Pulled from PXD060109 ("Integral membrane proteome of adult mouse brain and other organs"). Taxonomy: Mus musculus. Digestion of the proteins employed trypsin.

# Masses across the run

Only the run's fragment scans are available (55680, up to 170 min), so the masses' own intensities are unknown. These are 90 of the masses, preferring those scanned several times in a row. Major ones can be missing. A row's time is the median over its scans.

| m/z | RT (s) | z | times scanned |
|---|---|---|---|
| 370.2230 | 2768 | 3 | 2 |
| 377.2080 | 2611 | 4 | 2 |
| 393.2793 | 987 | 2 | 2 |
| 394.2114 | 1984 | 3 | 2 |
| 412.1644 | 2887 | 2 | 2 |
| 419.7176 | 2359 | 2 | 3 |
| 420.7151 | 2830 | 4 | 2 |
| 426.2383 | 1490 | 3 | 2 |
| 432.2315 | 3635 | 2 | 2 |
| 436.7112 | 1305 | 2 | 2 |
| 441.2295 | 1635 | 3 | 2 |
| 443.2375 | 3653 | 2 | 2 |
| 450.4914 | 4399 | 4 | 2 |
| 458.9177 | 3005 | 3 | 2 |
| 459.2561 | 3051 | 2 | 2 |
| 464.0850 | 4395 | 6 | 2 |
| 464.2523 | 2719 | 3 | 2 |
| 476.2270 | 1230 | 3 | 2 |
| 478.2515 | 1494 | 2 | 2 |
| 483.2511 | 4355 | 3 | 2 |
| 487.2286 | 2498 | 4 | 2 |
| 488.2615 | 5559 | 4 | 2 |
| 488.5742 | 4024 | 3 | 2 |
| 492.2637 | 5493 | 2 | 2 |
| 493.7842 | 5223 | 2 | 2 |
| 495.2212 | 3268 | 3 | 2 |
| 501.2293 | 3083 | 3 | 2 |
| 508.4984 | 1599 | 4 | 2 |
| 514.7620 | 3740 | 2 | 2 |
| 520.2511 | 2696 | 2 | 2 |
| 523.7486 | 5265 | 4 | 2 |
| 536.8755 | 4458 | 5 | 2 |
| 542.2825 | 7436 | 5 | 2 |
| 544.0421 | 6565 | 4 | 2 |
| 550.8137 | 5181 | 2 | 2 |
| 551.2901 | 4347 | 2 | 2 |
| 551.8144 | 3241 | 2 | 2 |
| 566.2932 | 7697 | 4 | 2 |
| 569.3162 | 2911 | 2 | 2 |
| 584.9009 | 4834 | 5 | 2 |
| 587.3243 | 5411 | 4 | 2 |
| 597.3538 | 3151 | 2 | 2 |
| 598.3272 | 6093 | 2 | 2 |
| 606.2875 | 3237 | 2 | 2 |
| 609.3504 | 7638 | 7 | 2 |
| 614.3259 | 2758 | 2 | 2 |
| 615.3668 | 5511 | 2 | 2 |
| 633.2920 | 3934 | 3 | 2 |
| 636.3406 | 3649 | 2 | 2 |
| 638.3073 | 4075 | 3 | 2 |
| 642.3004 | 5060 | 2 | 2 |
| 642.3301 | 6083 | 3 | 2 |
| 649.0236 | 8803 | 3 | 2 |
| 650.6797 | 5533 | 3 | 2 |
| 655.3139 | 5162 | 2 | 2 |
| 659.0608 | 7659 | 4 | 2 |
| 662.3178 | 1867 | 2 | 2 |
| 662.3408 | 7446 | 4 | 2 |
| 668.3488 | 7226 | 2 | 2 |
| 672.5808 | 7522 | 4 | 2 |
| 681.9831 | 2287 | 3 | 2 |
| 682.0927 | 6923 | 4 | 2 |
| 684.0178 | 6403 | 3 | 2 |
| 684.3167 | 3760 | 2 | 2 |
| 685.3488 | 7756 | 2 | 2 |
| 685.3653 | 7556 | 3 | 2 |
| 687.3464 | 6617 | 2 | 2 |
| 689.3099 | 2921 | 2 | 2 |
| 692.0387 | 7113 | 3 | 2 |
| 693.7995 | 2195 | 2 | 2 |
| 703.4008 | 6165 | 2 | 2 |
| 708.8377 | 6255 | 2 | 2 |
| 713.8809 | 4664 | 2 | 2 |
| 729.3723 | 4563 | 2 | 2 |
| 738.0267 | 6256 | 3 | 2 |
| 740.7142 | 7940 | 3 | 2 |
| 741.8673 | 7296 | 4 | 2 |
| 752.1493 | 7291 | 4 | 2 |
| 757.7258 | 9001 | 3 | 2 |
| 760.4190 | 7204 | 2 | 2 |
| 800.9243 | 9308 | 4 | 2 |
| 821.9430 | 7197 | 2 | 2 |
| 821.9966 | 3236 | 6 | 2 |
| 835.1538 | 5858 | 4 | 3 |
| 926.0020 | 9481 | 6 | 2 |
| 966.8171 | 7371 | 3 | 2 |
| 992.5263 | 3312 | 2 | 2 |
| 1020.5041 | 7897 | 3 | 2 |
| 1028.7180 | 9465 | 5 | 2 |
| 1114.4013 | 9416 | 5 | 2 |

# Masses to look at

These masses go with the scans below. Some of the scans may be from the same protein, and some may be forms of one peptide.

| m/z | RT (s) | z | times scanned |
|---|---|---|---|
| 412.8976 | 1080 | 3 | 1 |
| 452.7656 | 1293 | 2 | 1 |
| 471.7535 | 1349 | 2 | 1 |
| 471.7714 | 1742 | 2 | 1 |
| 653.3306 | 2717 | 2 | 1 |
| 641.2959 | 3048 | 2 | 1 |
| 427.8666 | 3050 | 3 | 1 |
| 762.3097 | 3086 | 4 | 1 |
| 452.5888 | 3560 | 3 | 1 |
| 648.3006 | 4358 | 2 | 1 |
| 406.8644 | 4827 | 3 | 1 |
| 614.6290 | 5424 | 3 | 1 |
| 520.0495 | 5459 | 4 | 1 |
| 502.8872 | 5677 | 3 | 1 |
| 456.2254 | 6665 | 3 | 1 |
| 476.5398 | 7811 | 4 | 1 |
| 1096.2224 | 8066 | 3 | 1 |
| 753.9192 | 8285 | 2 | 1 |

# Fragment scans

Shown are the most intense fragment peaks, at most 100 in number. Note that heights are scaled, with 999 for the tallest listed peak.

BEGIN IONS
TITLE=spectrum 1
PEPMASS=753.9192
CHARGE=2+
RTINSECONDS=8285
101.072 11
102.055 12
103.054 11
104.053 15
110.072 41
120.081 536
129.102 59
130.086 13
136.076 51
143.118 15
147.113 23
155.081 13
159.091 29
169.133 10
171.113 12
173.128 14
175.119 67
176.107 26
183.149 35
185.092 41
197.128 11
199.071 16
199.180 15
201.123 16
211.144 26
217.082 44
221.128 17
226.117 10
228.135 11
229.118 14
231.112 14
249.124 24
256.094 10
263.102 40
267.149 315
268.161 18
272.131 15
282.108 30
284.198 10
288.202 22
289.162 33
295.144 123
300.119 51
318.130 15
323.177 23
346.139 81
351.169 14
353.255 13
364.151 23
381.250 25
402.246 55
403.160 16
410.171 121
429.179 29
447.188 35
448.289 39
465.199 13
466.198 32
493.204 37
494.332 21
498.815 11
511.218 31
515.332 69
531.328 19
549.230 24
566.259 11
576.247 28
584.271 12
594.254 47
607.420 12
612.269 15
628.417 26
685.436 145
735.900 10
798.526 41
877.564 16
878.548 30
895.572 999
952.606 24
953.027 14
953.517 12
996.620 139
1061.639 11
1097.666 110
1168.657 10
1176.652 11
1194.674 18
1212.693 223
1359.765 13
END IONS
Shortlist:
1. FFDTTPLGLILNR: 99%
Peak assignments:
m/z 895.572: y8
m/z 120.081: F immonium
m/z 267.149: a2
m/z 1212.693: y11
m/z 685.436: y6
m/z 996.620: y9
m/z 295.144: b2
m/z 410.171: b3
m/z 1097.666: y10
m/z 346.139: internal-FDT-H2O
m/z 515.332: y4
m/z 175.119: y1
m/z 402.246: y3
m/z 300.119: internal-DTT-H2O
m/z 594.254: b5-H2O
m/z 217.082: internal-DT
m/z 798.526: y7
m/z 263.102: internal-FD
m/z 448.289: y8^2
m/z 493.204: b4-H2O
m/z 183.149: internal-PL-CO
m/z 289.162: y2
m/z 511.218: b4
m/z 878.548: y8-NH3
m/z 211.144: internal-PL
m/z 628.417: y5
m/z 381.250: internal-PLGL
m/z 364.151: internal-FDT
m/z 494.332: internal-PLGLI
m/z 1194.674: y11-H2O
m/z 199.071: internal-DT-H2O
m/z 612.269: b5
m/z 272.131: y2-NH3
m/z 143.118: internal-LG-CO
m/z 318.130: internal-DTT
m/z 465.199: internal-FDTT
m/z 1359.765: y12
m/z 171.113: internal-LG
m/z 607.420: internal-PLGLIL
m/z 584.271: a5
m/z 498.815: y9^2
m/z 228.135: internal-LN
m/z 284.198: internal-LGL

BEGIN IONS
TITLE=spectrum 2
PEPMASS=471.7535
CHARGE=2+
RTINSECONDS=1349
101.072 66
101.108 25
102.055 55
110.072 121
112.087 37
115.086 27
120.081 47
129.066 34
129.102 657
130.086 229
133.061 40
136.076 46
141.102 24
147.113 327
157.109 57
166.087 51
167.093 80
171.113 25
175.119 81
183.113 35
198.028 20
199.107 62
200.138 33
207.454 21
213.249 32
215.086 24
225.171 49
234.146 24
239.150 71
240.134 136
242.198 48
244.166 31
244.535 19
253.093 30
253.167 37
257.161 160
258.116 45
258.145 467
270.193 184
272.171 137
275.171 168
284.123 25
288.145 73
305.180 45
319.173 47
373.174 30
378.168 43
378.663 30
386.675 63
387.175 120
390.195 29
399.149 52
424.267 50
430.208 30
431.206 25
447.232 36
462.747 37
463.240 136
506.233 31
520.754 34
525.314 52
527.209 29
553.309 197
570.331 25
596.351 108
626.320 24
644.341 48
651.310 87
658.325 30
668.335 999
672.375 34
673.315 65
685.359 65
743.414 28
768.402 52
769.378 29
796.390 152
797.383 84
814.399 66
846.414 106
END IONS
Shortlist:
1. RLPGEDQK: 99%
Peak assignments:
m/z 668.335: b6
m/z 129.102: y1-H2O
m/z 258.145: y2-NH3
m/z 147.113: y1
m/z 130.086: y1-NH3
m/z 553.309: b5
m/z 270.193: b2
m/z 275.171: y2
m/z 257.161: y2-H2O
m/z 796.390: b7
m/z 463.240: precursor-NH3^2
m/z 651.310: b6-NH3
m/z 101.072: Q immonium
m/z 673.315: y6
m/z 102.055: E immonium
m/z 525.314: a5
m/z 768.402: a7
m/z 399.149: internal-PGED
m/z 424.267: b4
m/z 242.198: a2
m/z 462.747: precursor-H2O^2
m/z 253.167: b2-NH3
m/z 112.087: R-NH3 immonium
m/z 373.174: y3-NH3
m/z 769.378: y7-NH3
m/z 527.209: internal-PGEDQ
m/z 390.195: y3
m/z 284.123: internal-PGE
m/z 101.108: K immonium

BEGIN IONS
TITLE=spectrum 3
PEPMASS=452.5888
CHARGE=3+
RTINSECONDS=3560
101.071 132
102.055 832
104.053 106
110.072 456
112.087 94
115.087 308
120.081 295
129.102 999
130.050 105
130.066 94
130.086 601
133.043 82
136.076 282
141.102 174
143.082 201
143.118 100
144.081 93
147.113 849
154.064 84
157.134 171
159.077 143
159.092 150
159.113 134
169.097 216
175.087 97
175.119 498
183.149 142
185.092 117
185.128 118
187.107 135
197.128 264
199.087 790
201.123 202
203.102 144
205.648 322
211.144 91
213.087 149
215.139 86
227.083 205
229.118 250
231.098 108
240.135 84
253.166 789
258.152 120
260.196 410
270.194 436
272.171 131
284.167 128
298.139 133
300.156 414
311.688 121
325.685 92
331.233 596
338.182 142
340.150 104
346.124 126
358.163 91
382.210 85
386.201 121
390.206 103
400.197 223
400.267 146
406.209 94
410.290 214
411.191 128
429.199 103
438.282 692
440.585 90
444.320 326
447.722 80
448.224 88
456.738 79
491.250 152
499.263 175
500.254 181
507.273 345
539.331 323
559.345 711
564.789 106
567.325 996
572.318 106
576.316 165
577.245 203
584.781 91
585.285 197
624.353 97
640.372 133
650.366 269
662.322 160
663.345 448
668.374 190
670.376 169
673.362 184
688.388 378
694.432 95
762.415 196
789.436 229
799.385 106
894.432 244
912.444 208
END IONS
Shortlist:
1. LRPAETEDIAIK: 99%
Peak assignments:
m/z 129.102: y1-H2O
m/z 567.325: b5
m/z 147.113: y1
m/z 102.055: E immonium
m/z 253.166: b2-NH3
m/z 559.345: y5
m/z 438.282: b4
m/z 130.086: y1-NH3
m/z 331.233: y3
m/z 175.119: b3-H2O^2
m/z 270.194: b2
m/z 300.156: internal-DIA
m/z 260.196: y2
m/z 688.388: y6
m/z 444.320: y4
m/z 539.331: a5
m/z 650.366: b6-H2O
m/z 894.432: b8-H2O
m/z 789.436: y7
m/z 410.290: a4
m/z 912.444: b8
m/z 668.374: b6
m/z 670.376: y6-H2O
m/z 298.139: internal-PAE
m/z 284.167: b5^2
m/z 346.124: internal-TED
m/z 340.150: internal-EDI-H2O
m/z 429.199: internal-EDIA
m/z 390.206: b7-H2O^2
m/z 112.087: R-NH3 immonium
m/z 325.685: b6-H2O^2
m/z 358.163: internal-EDI
m/z 448.224: b8-H2O^2 M+1
m/z 447.722: b8-H2O^2

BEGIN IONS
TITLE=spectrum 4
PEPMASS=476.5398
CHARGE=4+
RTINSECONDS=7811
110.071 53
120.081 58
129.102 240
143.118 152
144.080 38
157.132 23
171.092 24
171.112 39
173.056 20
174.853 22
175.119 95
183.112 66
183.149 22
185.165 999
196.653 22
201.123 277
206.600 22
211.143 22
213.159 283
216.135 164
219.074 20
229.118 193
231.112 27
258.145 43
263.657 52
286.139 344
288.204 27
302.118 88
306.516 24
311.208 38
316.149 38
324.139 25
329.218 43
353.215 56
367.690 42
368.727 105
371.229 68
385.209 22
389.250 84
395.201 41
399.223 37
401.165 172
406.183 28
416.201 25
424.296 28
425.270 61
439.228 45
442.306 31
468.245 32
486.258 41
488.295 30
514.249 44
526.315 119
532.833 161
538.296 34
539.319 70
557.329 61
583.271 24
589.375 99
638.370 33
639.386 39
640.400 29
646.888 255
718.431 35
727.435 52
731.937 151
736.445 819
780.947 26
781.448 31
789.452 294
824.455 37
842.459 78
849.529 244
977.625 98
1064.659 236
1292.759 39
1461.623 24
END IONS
Shortlist:
1. IVIDGIDISKLPLHTLR: 99%
Peak assignments:
m/z 185.165: a2
m/z 736.445: y6
m/z 286.139: internal-IDG
m/z 789.452: y14^2
m/z 213.159: b2
m/z 201.123: internal-IS
m/z 646.888: y11^2
m/z 849.529: y7
m/z 1064.659: y9
m/z 229.118: internal-ID
m/z 401.165: internal-DGID
m/z 216.135: internal-SK
m/z 532.833: y9^2
m/z 143.118: internal-GI-CO
m/z 731.937: y13^2
m/z 526.315: y4
m/z 368.727: y6^2
m/z 589.375: y10^2
m/z 977.625: y8
m/z 175.119: y1
m/z 389.250: y3
m/z 539.319: b15^3
m/z 183.112: internal-IS-H2O
m/z 425.270: y7^2
m/z 110.071: H immonium
m/z 263.657: y4^2
m/z 329.218: internal-ISK
m/z 171.112: internal-GI
m/z 1292.759: y11
m/z 639.386: y5
m/z 316.149: internal-DIS
m/z 311.208: internal-ISK-H2O
m/z 399.223: internal-IDGI
m/z 718.431: y6-H2O
m/z 638.370: y11-NH3^2
m/z 781.448: y14-NH3^2 M+1
m/z 488.295: y13^3
m/z 288.204: y2
m/z 780.947: y14-NH3^2
m/z 183.149: internal-LP-CO
m/z 211.143: internal-LP
m/z 385.209: internal-VIDG
m/z 173.056: internal-DG

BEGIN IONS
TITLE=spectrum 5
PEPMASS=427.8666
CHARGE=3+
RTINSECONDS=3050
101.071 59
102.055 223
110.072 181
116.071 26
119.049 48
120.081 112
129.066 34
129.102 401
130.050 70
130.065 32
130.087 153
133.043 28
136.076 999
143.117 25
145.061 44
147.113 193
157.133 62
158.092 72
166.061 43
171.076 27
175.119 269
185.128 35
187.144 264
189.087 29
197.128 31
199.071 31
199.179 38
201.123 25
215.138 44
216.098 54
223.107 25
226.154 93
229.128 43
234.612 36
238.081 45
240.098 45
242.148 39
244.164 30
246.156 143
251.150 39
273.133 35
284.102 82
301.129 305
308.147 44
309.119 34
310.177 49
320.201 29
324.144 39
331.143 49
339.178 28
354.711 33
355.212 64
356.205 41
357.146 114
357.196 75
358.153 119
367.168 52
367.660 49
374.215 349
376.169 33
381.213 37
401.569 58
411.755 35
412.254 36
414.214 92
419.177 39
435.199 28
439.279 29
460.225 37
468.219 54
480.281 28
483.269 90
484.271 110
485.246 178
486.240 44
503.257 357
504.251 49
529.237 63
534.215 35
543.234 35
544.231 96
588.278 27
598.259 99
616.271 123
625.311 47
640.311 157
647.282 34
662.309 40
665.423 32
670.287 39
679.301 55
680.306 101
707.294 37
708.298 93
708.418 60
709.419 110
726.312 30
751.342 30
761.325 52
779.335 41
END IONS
Shortlist:
1. YHLDSYEQAR: 99%
Peak assignments:
m/z 136.076: Y immonium
m/z 503.257: y4
m/z 374.215: y3
m/z 301.129: b2
m/z 175.119: y1
m/z 102.055: E immonium
m/z 110.072: H immonium
m/z 485.246: y4-H2O
m/z 246.156: y2
m/z 616.271: b5
m/z 598.259: b5-H2O
m/z 414.214: b3
m/z 158.092: y1-NH3
m/z 529.237: b4
m/z 101.071: Q immonium
m/z 761.325: b6-H2O
m/z 229.128: y2-NH3
m/z 356.205: y3-H2O
m/z 779.335: b6
m/z 251.150: internal-HL
m/z 273.133: a2
m/z 751.342: a6
m/z 588.278: a5

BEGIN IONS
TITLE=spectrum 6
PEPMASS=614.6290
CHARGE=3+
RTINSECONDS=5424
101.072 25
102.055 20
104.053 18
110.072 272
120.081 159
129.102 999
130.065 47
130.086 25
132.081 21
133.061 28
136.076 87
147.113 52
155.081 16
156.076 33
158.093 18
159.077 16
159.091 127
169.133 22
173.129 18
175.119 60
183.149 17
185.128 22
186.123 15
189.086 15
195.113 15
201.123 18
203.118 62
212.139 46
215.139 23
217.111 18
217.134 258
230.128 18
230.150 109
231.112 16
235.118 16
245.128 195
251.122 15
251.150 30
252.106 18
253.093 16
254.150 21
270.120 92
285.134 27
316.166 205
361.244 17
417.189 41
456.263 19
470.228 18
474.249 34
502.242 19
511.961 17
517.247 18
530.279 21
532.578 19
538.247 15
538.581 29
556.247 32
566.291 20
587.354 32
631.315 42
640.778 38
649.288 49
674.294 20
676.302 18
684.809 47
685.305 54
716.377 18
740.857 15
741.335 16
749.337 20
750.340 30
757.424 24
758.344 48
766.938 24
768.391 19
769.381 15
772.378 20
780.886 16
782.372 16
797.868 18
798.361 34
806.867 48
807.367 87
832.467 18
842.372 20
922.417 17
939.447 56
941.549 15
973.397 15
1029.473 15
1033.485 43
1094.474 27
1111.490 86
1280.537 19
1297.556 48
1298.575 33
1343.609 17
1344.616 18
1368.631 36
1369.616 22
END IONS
Shortlist: unassigned

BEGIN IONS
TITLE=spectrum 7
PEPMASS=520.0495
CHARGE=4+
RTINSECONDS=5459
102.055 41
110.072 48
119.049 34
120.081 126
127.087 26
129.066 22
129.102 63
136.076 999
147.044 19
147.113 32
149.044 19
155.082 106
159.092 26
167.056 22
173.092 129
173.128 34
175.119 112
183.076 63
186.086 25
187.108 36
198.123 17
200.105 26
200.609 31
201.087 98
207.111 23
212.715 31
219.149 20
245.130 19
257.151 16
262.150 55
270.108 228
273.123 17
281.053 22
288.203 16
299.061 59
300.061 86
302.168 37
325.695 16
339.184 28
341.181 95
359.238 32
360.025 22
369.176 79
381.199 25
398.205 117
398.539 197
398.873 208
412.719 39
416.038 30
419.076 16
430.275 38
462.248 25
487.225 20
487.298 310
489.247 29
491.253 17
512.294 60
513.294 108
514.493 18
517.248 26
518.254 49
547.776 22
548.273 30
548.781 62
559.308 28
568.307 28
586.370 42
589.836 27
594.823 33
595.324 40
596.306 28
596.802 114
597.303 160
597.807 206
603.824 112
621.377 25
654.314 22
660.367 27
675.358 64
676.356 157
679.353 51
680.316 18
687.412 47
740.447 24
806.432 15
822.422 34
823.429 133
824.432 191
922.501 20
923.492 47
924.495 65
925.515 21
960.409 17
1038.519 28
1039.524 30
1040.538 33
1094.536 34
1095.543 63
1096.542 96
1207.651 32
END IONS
Shortlist:
1. LKEHIIGQESAIATVGAAIR: 90%
Peak assignments:
m/z 487.298: y5
m/z 175.119: y1
m/z 603.824: b11^2
m/z 110.072: H immonium
m/z 687.412: y7
m/z 586.370: y6
m/z 102.055: E immonium
m/z 595.324: b11-H2O^2 M+1
m/z 430.275: y4
m/z 594.823: b11-H2O^2
m/z 359.238: y3
m/z 568.307: b10^2
m/z 559.308: b10-H2O^2
m/z 660.367: b12^2
m/z 621.377: b5
m/z 740.447: y8-H2O
m/z 491.253: b4-NH3
m/z 288.203: y2

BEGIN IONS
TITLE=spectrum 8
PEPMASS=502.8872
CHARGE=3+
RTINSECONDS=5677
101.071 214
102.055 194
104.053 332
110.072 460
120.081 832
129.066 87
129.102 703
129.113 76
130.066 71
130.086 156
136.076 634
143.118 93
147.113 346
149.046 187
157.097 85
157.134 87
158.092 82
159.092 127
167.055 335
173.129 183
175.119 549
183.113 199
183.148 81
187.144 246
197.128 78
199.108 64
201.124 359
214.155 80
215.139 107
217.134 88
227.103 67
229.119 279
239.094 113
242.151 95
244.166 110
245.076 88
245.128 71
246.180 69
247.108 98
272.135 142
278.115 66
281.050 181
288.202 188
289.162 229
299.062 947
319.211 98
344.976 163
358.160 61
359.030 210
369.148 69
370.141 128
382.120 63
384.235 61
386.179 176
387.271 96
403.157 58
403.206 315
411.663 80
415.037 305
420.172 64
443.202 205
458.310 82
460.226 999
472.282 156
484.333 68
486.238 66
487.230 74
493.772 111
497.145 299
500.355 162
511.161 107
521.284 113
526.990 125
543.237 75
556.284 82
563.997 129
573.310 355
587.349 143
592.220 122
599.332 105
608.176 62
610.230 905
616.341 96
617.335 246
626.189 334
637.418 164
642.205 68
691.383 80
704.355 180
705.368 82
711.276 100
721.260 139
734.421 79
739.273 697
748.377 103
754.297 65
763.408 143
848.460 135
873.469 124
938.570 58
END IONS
Shortlist: no confident match

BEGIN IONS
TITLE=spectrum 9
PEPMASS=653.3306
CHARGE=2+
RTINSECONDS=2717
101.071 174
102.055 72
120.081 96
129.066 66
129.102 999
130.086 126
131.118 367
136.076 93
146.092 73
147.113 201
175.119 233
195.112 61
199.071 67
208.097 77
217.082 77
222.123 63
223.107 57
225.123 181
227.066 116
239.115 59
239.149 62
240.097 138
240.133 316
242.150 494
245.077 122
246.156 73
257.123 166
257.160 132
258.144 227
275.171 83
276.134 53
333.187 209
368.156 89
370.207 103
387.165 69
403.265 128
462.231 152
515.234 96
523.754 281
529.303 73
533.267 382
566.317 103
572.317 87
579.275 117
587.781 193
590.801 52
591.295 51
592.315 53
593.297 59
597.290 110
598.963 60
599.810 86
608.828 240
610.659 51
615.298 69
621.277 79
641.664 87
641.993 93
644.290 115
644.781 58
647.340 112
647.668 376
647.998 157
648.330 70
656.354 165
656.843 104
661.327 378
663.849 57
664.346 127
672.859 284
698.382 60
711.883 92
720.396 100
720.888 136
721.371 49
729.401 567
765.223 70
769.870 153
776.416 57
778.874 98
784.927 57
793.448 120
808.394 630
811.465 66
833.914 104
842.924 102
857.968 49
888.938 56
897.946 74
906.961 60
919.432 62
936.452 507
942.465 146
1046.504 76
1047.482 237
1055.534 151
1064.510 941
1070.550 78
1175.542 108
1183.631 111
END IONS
Shortlist:
1. LQQQFQAESAR: 99%
Peak assignments:
m/z 1064.510: y9
m/z 808.394: y7
m/z 936.452: y8
m/z 242.150: b2
m/z 533.267: y5
m/z 661.327: y6
m/z 523.754: y9-H2O^2
m/z 1047.482: y9-NH3
m/z 175.119: y1
m/z 333.187: y3
m/z 587.781: y10-H2O^2
m/z 225.123: b2-NH3
m/z 101.071: Q immonium
m/z 462.231: y4
m/z 1175.542: y10-NH3
m/z 370.207: b3
m/z 120.081: F immonium
m/z 1046.504: y9-H2O
m/z 246.156: y2
m/z 102.055: E immonium
m/z 919.432: y8-NH3

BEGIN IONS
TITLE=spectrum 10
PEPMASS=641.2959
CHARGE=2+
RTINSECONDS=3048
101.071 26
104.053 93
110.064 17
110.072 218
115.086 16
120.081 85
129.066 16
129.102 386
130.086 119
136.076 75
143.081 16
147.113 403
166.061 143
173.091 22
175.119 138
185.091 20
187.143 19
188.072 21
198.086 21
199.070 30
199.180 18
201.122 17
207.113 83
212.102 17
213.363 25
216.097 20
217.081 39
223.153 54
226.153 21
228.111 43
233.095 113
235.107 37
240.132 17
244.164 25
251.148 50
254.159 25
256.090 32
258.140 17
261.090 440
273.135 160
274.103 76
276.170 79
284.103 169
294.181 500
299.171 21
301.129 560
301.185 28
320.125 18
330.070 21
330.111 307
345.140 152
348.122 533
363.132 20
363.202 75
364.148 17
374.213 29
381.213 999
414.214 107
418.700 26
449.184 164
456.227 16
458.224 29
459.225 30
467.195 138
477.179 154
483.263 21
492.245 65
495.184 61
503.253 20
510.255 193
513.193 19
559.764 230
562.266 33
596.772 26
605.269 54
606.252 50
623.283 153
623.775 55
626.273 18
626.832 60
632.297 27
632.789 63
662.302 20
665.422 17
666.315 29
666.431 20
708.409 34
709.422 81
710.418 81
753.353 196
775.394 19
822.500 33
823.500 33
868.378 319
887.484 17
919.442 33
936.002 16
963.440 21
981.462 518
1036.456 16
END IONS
Same neutral mass as scan 5, at another charge and at about the same time. The peaks in common include that scan's b2, b3, y1, y3 and y4.
Shortlist:
1. YHLDSYEQAR: 99%
Peak assignments:
m/z 301.129: b2
m/z 981.462: y8
m/z 868.378: y7
m/z 559.764: y9^2
m/z 110.072: H immonium
m/z 753.353: y6
m/z 273.135: a2
m/z 175.119: y1
m/z 414.214: b3
m/z 136.076: Y immonium
m/z 632.789: precursor-NH3^2
m/z 374.213: y3
m/z 666.315: y5
m/z 632.297: precursor-H2O^2
m/z 101.071: Q immonium
m/z 503.253: y4

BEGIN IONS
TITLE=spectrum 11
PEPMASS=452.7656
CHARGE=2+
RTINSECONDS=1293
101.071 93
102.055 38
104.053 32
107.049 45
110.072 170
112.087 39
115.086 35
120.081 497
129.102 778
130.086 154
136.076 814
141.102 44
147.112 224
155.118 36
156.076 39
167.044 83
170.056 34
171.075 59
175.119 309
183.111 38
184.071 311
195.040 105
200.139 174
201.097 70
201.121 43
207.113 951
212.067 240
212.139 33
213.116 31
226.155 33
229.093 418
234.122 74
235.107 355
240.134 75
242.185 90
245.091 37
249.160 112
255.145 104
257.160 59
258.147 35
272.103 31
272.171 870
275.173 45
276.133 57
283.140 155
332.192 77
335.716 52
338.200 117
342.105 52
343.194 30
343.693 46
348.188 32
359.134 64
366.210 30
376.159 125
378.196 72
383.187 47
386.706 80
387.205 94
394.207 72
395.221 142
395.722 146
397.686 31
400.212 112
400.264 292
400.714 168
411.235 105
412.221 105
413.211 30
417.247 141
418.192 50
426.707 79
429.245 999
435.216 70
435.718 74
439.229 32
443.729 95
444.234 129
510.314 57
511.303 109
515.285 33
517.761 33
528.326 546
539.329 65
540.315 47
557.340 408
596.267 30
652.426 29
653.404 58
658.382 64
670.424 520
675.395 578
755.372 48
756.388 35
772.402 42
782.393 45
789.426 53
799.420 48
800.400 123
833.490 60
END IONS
Shortlist:
1. AYIKPGQK: 99%
Peak assignments:
m/z 429.245: y4
m/z 207.113: a2
m/z 136.076: Y immonium
m/z 129.102: y1-H2O
m/z 670.424: y6
m/z 557.340: y5
m/z 235.107: b2
m/z 147.112: y1
m/z 283.140: internal-PGQ
m/z 130.086: y1-NH3
m/z 417.247: y7^2
m/z 411.235: y4-H2O
m/z 412.221: y4-NH3
m/z 101.071: Q immonium
m/z 332.192: y3
m/z 833.490: y7
m/z 257.160: y2-H2O
m/z 653.404: y6-NH3
m/z 335.716: y6^2
m/z 540.315: y5-NH3
m/z 275.173: y2
m/z 258.147: y2-NH3
m/z 348.188: b3

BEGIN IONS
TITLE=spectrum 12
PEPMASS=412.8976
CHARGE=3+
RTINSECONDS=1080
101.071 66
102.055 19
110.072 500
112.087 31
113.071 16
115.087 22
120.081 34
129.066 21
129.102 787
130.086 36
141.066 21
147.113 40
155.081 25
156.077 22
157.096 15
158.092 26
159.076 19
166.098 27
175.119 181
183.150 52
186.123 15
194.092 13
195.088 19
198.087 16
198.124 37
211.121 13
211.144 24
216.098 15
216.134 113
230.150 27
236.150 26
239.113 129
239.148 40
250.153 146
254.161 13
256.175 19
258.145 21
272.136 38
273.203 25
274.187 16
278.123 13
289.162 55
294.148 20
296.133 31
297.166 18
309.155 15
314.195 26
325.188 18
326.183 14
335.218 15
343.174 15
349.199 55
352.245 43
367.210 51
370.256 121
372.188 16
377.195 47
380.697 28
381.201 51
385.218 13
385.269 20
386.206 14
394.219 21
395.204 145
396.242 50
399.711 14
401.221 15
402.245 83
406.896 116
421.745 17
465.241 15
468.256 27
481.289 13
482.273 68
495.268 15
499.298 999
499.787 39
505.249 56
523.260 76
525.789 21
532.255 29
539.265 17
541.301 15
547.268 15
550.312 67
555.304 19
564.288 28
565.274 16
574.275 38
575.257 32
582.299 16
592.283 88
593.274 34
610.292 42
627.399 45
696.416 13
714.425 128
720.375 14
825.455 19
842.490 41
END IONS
Shortlist:
1. HTGVQSKPINR: 99%
Peak assignments:
m/z 499.298: y4
m/z 129.102: internal-GV-CO
m/z 110.072: H immonium
m/z 175.119: y1
m/z 250.153: y4^2
m/z 395.204: b4
m/z 239.113: b2
m/z 714.425: y6
m/z 406.896: precursor-H2O^3
m/z 216.134: internal-SK
m/z 592.283: b6-H2O
m/z 402.245: y3
m/z 523.260: b5
m/z 482.273: y4-NH3
m/z 550.312: y10^2
m/z 101.071: Q immonium
m/z 505.249: b5-H2O
m/z 349.199: y6-NH3^2
m/z 289.162: y2
m/z 183.150: internal-PI-CO
m/z 367.210: a4
m/z 377.195: b4-H2O
m/z 627.399: y5
m/z 610.292: b6
m/z 842.490: y7
m/z 499.787: y9^2
m/z 272.136: y2-NH3
m/z 198.124: internal-SK-H2O
m/z 593.274: b6-NH3
m/z 112.087: R-NH3 immonium
m/z 296.133: b3
m/z 314.195: y5^2
m/z 158.092: y1-NH3
m/z 211.144: internal-PI
m/z 258.145: internal-TGV
m/z 141.066: internal-TG-H2O
m/z 825.455: y7-NH3
m/z 159.076: internal-TG
m/z 325.188: internal-PIN
m/z 421.745: y7^2
m/z 582.299: a6
m/z 198.087: internal-QS-H2O
m/z 372.188: internal-GVQS
m/z 216.098: internal-QS
m/z 541.301: y10-H2O^2
m/z 495.268: a5
m/z 157.096: internal-GV
m/z 386.206: internal-TGVQ
m/z 720.375: b7-H2O
m/z 211.121: a2
m/z 385.218: y3-NH3
m/z 696.416: y6-H2O
m/z 481.289: y4-H2O
m/z 278.123: b3-H2O

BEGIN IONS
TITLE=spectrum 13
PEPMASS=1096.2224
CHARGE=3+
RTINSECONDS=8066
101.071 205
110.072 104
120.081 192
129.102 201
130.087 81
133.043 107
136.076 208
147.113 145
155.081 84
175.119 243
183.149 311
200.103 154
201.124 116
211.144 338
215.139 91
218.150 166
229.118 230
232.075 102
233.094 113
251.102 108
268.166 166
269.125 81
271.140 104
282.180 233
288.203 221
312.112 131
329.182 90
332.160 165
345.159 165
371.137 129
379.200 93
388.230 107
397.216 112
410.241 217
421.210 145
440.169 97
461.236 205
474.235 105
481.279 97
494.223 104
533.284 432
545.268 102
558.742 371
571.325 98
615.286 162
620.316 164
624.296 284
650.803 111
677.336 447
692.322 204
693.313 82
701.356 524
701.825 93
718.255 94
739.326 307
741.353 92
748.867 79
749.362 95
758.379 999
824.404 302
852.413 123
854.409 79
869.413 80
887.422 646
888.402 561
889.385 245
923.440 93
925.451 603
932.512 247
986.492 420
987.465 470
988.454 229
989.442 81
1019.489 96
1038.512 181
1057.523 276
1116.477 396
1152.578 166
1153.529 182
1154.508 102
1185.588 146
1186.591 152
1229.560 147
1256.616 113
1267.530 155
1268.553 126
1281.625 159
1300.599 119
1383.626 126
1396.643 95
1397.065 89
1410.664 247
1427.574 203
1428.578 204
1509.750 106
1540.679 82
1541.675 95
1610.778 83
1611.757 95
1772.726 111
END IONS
Shortlist:
1. YSVAYAAQKPWLLNATVEENITFGSPFNR: 99%
Peak assignments:
m/z 925.451: y8
m/z 677.336: y6
m/z 533.284: y4
m/z 824.404: y7
m/z 1410.664: y12
m/z 175.119: y1
m/z 136.076: Y immonium
m/z 101.071: Q immonium
m/z 120.081: F immonium
m/z 1152.578: y10
m/z 332.160: b3-H2O
m/z 620.316: y5
m/z 1281.625: y11
m/z 421.210: b4
m/z 233.094: b2-H2O
m/z 251.102: b2
m/z 1509.750: y13
m/z 271.140: internal-AAQ
m/z 329.182: internal-NIT
m/z 1610.778: y14
m/z 854.409: b8

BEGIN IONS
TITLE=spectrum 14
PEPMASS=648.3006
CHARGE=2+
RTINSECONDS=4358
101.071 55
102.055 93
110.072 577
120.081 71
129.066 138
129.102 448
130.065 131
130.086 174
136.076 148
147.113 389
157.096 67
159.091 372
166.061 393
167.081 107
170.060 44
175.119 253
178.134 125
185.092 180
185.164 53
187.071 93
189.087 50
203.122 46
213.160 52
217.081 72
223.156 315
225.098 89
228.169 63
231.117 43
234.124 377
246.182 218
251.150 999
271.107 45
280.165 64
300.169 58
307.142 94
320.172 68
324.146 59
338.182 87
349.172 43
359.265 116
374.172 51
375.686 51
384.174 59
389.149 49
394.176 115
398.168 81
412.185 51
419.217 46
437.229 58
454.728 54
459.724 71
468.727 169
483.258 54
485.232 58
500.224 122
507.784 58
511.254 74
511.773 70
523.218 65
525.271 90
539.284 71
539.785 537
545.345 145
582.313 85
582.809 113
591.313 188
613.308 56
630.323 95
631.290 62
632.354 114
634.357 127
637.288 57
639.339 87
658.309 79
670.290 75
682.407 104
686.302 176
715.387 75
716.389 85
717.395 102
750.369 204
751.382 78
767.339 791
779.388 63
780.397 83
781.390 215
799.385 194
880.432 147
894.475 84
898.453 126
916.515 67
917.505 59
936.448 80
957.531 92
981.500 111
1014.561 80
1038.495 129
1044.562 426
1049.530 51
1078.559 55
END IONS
Shortlist:
1. AGEGTLPFESC[Carbamidomethyl]K: 99%
Peak assignments:
m/z 767.339: y6
m/z 129.102: y1-H2O
m/z 147.113: y1
m/z 130.086: y1-NH3
m/z 880.432: y7
m/z 129.066: b2
m/z 1038.495: y9
m/z 394.176: y3
m/z 307.142: y2
m/z 102.055: E immonium
m/z 398.168: b5-H2O
m/z 670.290: y5
m/z 511.254: b6-H2O
m/z 120.081: F immonium
m/z 523.218: y4
m/z 384.174: y6^2
m/z 101.071: a2
Likely interfering peptide: LHSFQHWLVK, 2+, precursor 647.86. Ions: y2 246.182, b2 251.150, b3 338.182, y3 359.265, y4 545.345, b5 613.308, y5 682.407, b6 750.369, b7 936.448, y7 957.531, y8 1044.562, b8 1049.530

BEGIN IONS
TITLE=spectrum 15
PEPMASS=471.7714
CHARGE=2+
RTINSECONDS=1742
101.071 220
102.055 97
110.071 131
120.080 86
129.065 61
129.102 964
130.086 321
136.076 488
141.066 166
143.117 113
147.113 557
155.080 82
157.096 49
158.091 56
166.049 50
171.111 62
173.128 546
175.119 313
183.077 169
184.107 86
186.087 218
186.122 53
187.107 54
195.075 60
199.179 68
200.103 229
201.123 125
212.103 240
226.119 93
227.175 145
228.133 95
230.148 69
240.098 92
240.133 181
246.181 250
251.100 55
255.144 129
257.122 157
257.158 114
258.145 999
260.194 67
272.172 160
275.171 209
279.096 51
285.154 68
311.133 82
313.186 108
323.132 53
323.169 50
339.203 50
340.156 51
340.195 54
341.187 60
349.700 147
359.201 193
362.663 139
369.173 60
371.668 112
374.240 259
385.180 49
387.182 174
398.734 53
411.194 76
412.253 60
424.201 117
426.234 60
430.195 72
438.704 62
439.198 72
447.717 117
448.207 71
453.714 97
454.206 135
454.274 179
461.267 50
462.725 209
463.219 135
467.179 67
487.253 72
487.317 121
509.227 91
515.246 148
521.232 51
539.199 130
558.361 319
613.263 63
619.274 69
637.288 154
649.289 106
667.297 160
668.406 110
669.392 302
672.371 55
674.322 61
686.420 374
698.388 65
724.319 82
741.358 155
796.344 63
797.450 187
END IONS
Shortlist:
1. QQQARRR: 70%
Peak assignments:
m/z 686.420: y5
m/z 558.361: y4
m/z 175.119: y1
m/z 669.392: y5-NH3
m/z 101.071: a1
m/z 797.450: y6-NH3
m/z 257.122: b2
m/z 487.317: y3
m/z 240.098: b2-NH3
m/z 439.198: b4-NH3
m/z 158.091: y1-NH3
m/z 385.180: b3

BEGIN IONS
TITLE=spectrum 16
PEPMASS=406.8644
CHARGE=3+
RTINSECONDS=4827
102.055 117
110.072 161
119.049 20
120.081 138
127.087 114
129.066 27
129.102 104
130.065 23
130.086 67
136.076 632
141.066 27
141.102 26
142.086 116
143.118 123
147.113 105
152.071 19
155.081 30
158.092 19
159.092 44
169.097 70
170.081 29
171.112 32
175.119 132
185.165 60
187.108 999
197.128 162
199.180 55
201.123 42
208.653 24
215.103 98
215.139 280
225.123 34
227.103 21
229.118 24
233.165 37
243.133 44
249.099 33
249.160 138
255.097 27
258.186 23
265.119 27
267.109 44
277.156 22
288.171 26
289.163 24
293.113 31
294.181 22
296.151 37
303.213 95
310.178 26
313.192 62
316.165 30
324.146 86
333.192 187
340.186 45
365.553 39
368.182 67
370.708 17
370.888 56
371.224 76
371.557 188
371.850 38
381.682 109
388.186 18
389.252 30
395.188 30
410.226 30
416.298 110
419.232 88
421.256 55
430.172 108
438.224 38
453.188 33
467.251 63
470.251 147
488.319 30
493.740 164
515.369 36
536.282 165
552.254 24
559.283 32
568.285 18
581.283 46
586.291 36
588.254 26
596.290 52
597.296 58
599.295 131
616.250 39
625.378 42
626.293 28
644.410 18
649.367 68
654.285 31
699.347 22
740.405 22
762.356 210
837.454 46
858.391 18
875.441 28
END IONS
Shortlist:
1. DVELYEHWK: 99%
Peak assignments:
m/z 187.108: a2
m/z 136.076: Y immonium
m/z 215.139: internal-EL-CO
m/z 762.356: y5
m/z 333.192: y2
m/z 493.740: y7-H2O^2
m/z 110.072: H immonium
m/z 470.251: y3
m/z 249.160: internal-LY-CO
m/z 599.295: y4
m/z 102.055: E immonium
m/z 381.682: y5^2
m/z 430.172: internal-YEH
m/z 147.113: y1
m/z 129.102: y1-H2O
m/z 215.103: b2
m/z 324.146: internal-HW
m/z 130.086: y1-NH3
m/z 581.283: y4-H2O
m/z 267.109: internal-EH
m/z 159.092: W immonium
m/z 243.133: internal-EL
m/z 201.123: internal-VE-CO
m/z 616.250: internal-YEHW
m/z 438.224: y6^2
m/z 296.151: internal-HW-CO
m/z 225.123: internal-EL-H2O
m/z 453.188: internal-EHW
m/z 249.099: internal-EH-H2O
m/z 293.113: internal-YE
m/z 316.165: y2-NH3
m/z 875.441: y6
m/z 265.119: internal-YE-CO
m/z 229.118: internal-VE
m/z 277.156: internal-LY

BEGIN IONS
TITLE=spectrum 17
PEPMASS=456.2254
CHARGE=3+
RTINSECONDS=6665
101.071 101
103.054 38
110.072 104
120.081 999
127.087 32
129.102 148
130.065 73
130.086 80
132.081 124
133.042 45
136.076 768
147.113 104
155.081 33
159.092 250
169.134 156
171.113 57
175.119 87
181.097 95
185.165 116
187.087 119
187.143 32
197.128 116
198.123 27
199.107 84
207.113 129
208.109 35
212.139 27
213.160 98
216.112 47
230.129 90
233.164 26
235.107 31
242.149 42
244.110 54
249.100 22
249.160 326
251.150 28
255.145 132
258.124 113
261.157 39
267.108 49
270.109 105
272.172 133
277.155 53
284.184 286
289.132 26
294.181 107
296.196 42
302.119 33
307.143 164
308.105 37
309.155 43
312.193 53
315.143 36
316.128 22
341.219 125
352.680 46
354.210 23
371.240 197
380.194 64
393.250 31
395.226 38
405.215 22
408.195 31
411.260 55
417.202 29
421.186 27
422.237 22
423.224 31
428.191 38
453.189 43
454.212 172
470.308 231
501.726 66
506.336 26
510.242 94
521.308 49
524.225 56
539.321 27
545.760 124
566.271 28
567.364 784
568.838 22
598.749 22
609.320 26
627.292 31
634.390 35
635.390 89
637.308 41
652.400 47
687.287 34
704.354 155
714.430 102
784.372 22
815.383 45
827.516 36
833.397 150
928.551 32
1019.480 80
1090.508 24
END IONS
Shortlist:
1. LYAWEHIFC[Carbamidomethyl]K: 99%
Peak assignments:
m/z 120.081: F immonium
m/z 136.076: Y immonium
m/z 249.160: a2
m/z 159.092: W immonium
m/z 454.212: y3
m/z 307.143: y2
m/z 704.354: y5
m/z 833.397: y6
m/z 129.102: y1-H2O
m/z 207.113: internal-YA-CO
m/z 545.760: y8^2
m/z 258.124: internal-AW
m/z 110.072: H immonium
m/z 147.113: y1
m/z 510.242: y7^2
m/z 230.129: internal-AW-CO
m/z 130.086: y1-NH3
m/z 1019.480: y7
m/z 501.726: y7-NH3^2
m/z 380.194: internal-EHI
m/z 524.225: internal-AWEH
m/z 277.155: b2
m/z 267.108: internal-EH
m/z 352.680: y5^2
m/z 815.383: y6-H2O
m/z 133.042: C(cam) immonium
m/z 453.189: internal-WEH
m/z 261.157: internal-IF
m/z 308.105: internal-FC[Carbamidomethyl]
m/z 408.195: y6-H2O^2
m/z 627.292: y9^2
m/z 235.107: internal-YA
m/z 417.202: y6^2
m/z 566.271: internal-WEHI
m/z 251.150: internal-HI
m/z 421.186: internal-YAW
m/z 233.164: internal-IF-CO
m/z 289.132: y2-H2O
m/z 1090.508: y8
m/z 316.128: internal-WE
m/z 249.100: internal-EH-H2O

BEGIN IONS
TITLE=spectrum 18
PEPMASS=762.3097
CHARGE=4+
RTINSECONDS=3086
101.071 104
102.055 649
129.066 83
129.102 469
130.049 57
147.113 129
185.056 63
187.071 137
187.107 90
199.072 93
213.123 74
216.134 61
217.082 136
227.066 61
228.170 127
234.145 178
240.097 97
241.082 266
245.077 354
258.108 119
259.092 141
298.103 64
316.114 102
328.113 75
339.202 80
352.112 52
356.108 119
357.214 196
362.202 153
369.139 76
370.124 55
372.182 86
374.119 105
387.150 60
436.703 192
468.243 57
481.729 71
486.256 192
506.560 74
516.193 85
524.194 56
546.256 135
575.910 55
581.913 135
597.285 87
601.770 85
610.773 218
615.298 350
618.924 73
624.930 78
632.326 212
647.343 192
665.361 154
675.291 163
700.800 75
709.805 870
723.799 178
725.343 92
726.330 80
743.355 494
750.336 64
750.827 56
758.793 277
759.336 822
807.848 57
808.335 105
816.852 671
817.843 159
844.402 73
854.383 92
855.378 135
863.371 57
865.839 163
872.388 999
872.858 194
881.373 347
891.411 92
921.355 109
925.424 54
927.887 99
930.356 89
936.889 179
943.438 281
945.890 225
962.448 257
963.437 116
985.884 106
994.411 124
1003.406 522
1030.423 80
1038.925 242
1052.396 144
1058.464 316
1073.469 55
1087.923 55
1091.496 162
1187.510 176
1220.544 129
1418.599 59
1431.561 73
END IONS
Shortlist: no peptide assigned

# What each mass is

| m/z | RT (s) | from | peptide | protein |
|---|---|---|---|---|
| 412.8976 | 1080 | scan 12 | HTGVQSKPINR | Abcc9 |
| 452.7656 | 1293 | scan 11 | AYIKPGQK | Abcc9 |
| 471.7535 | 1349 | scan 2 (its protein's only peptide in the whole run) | RLPGEDQK | Pex10 (rests on one peptide) |
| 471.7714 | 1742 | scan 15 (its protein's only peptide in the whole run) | QQQARRR (uncertain) | Rsph3a (or a close relative), if the peptide is right (rests on one peptide) |
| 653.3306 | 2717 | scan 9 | LQQQFQAESAR | Mtus2 |
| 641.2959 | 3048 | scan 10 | YHLDSYEQAR | Abcc9 |
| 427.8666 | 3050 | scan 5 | YHLDSYEQAR | Abcc9 |
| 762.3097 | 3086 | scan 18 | unlabelled | - |
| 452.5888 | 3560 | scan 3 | LRPAETEDIAIK | Abcc9 |
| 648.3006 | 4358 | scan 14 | AGEGTLPFESC[Carbamidomethyl]K | Abcc9 |
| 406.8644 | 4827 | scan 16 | DVELYEHWK | Abcc9 |
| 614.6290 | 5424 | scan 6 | unlabelled | - |
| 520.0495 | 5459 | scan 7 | LKEHIIGQESAIATVGAAIR | Clpb |
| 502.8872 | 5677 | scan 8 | unlabelled | - |
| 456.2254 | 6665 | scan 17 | LYAWEHIFC[Carbamidomethyl]K | Abcc9 |
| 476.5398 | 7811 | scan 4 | IVIDGIDISKLPLHTLR | Abcc9 |
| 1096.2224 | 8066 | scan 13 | YSVAYAAQKPWLLNATVEENITFGSPFNR | Abcc9 |
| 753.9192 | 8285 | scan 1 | FFDTTPLGLILNR | Abcc9 |

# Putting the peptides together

- Scans 1, 3, 4, 5, 10, 11, 12, 13, 14, 16 and 17: 10 peptides of ATP-binding cassette sub-family C member 9 (Abcc9, P70170). These scans cover residues 505-514, 619-630, 632-642, 648-657, 659-670, 747-775, 900-908, 1080-1092, 1331-1338 and 1367-1383 of its 1546 residues.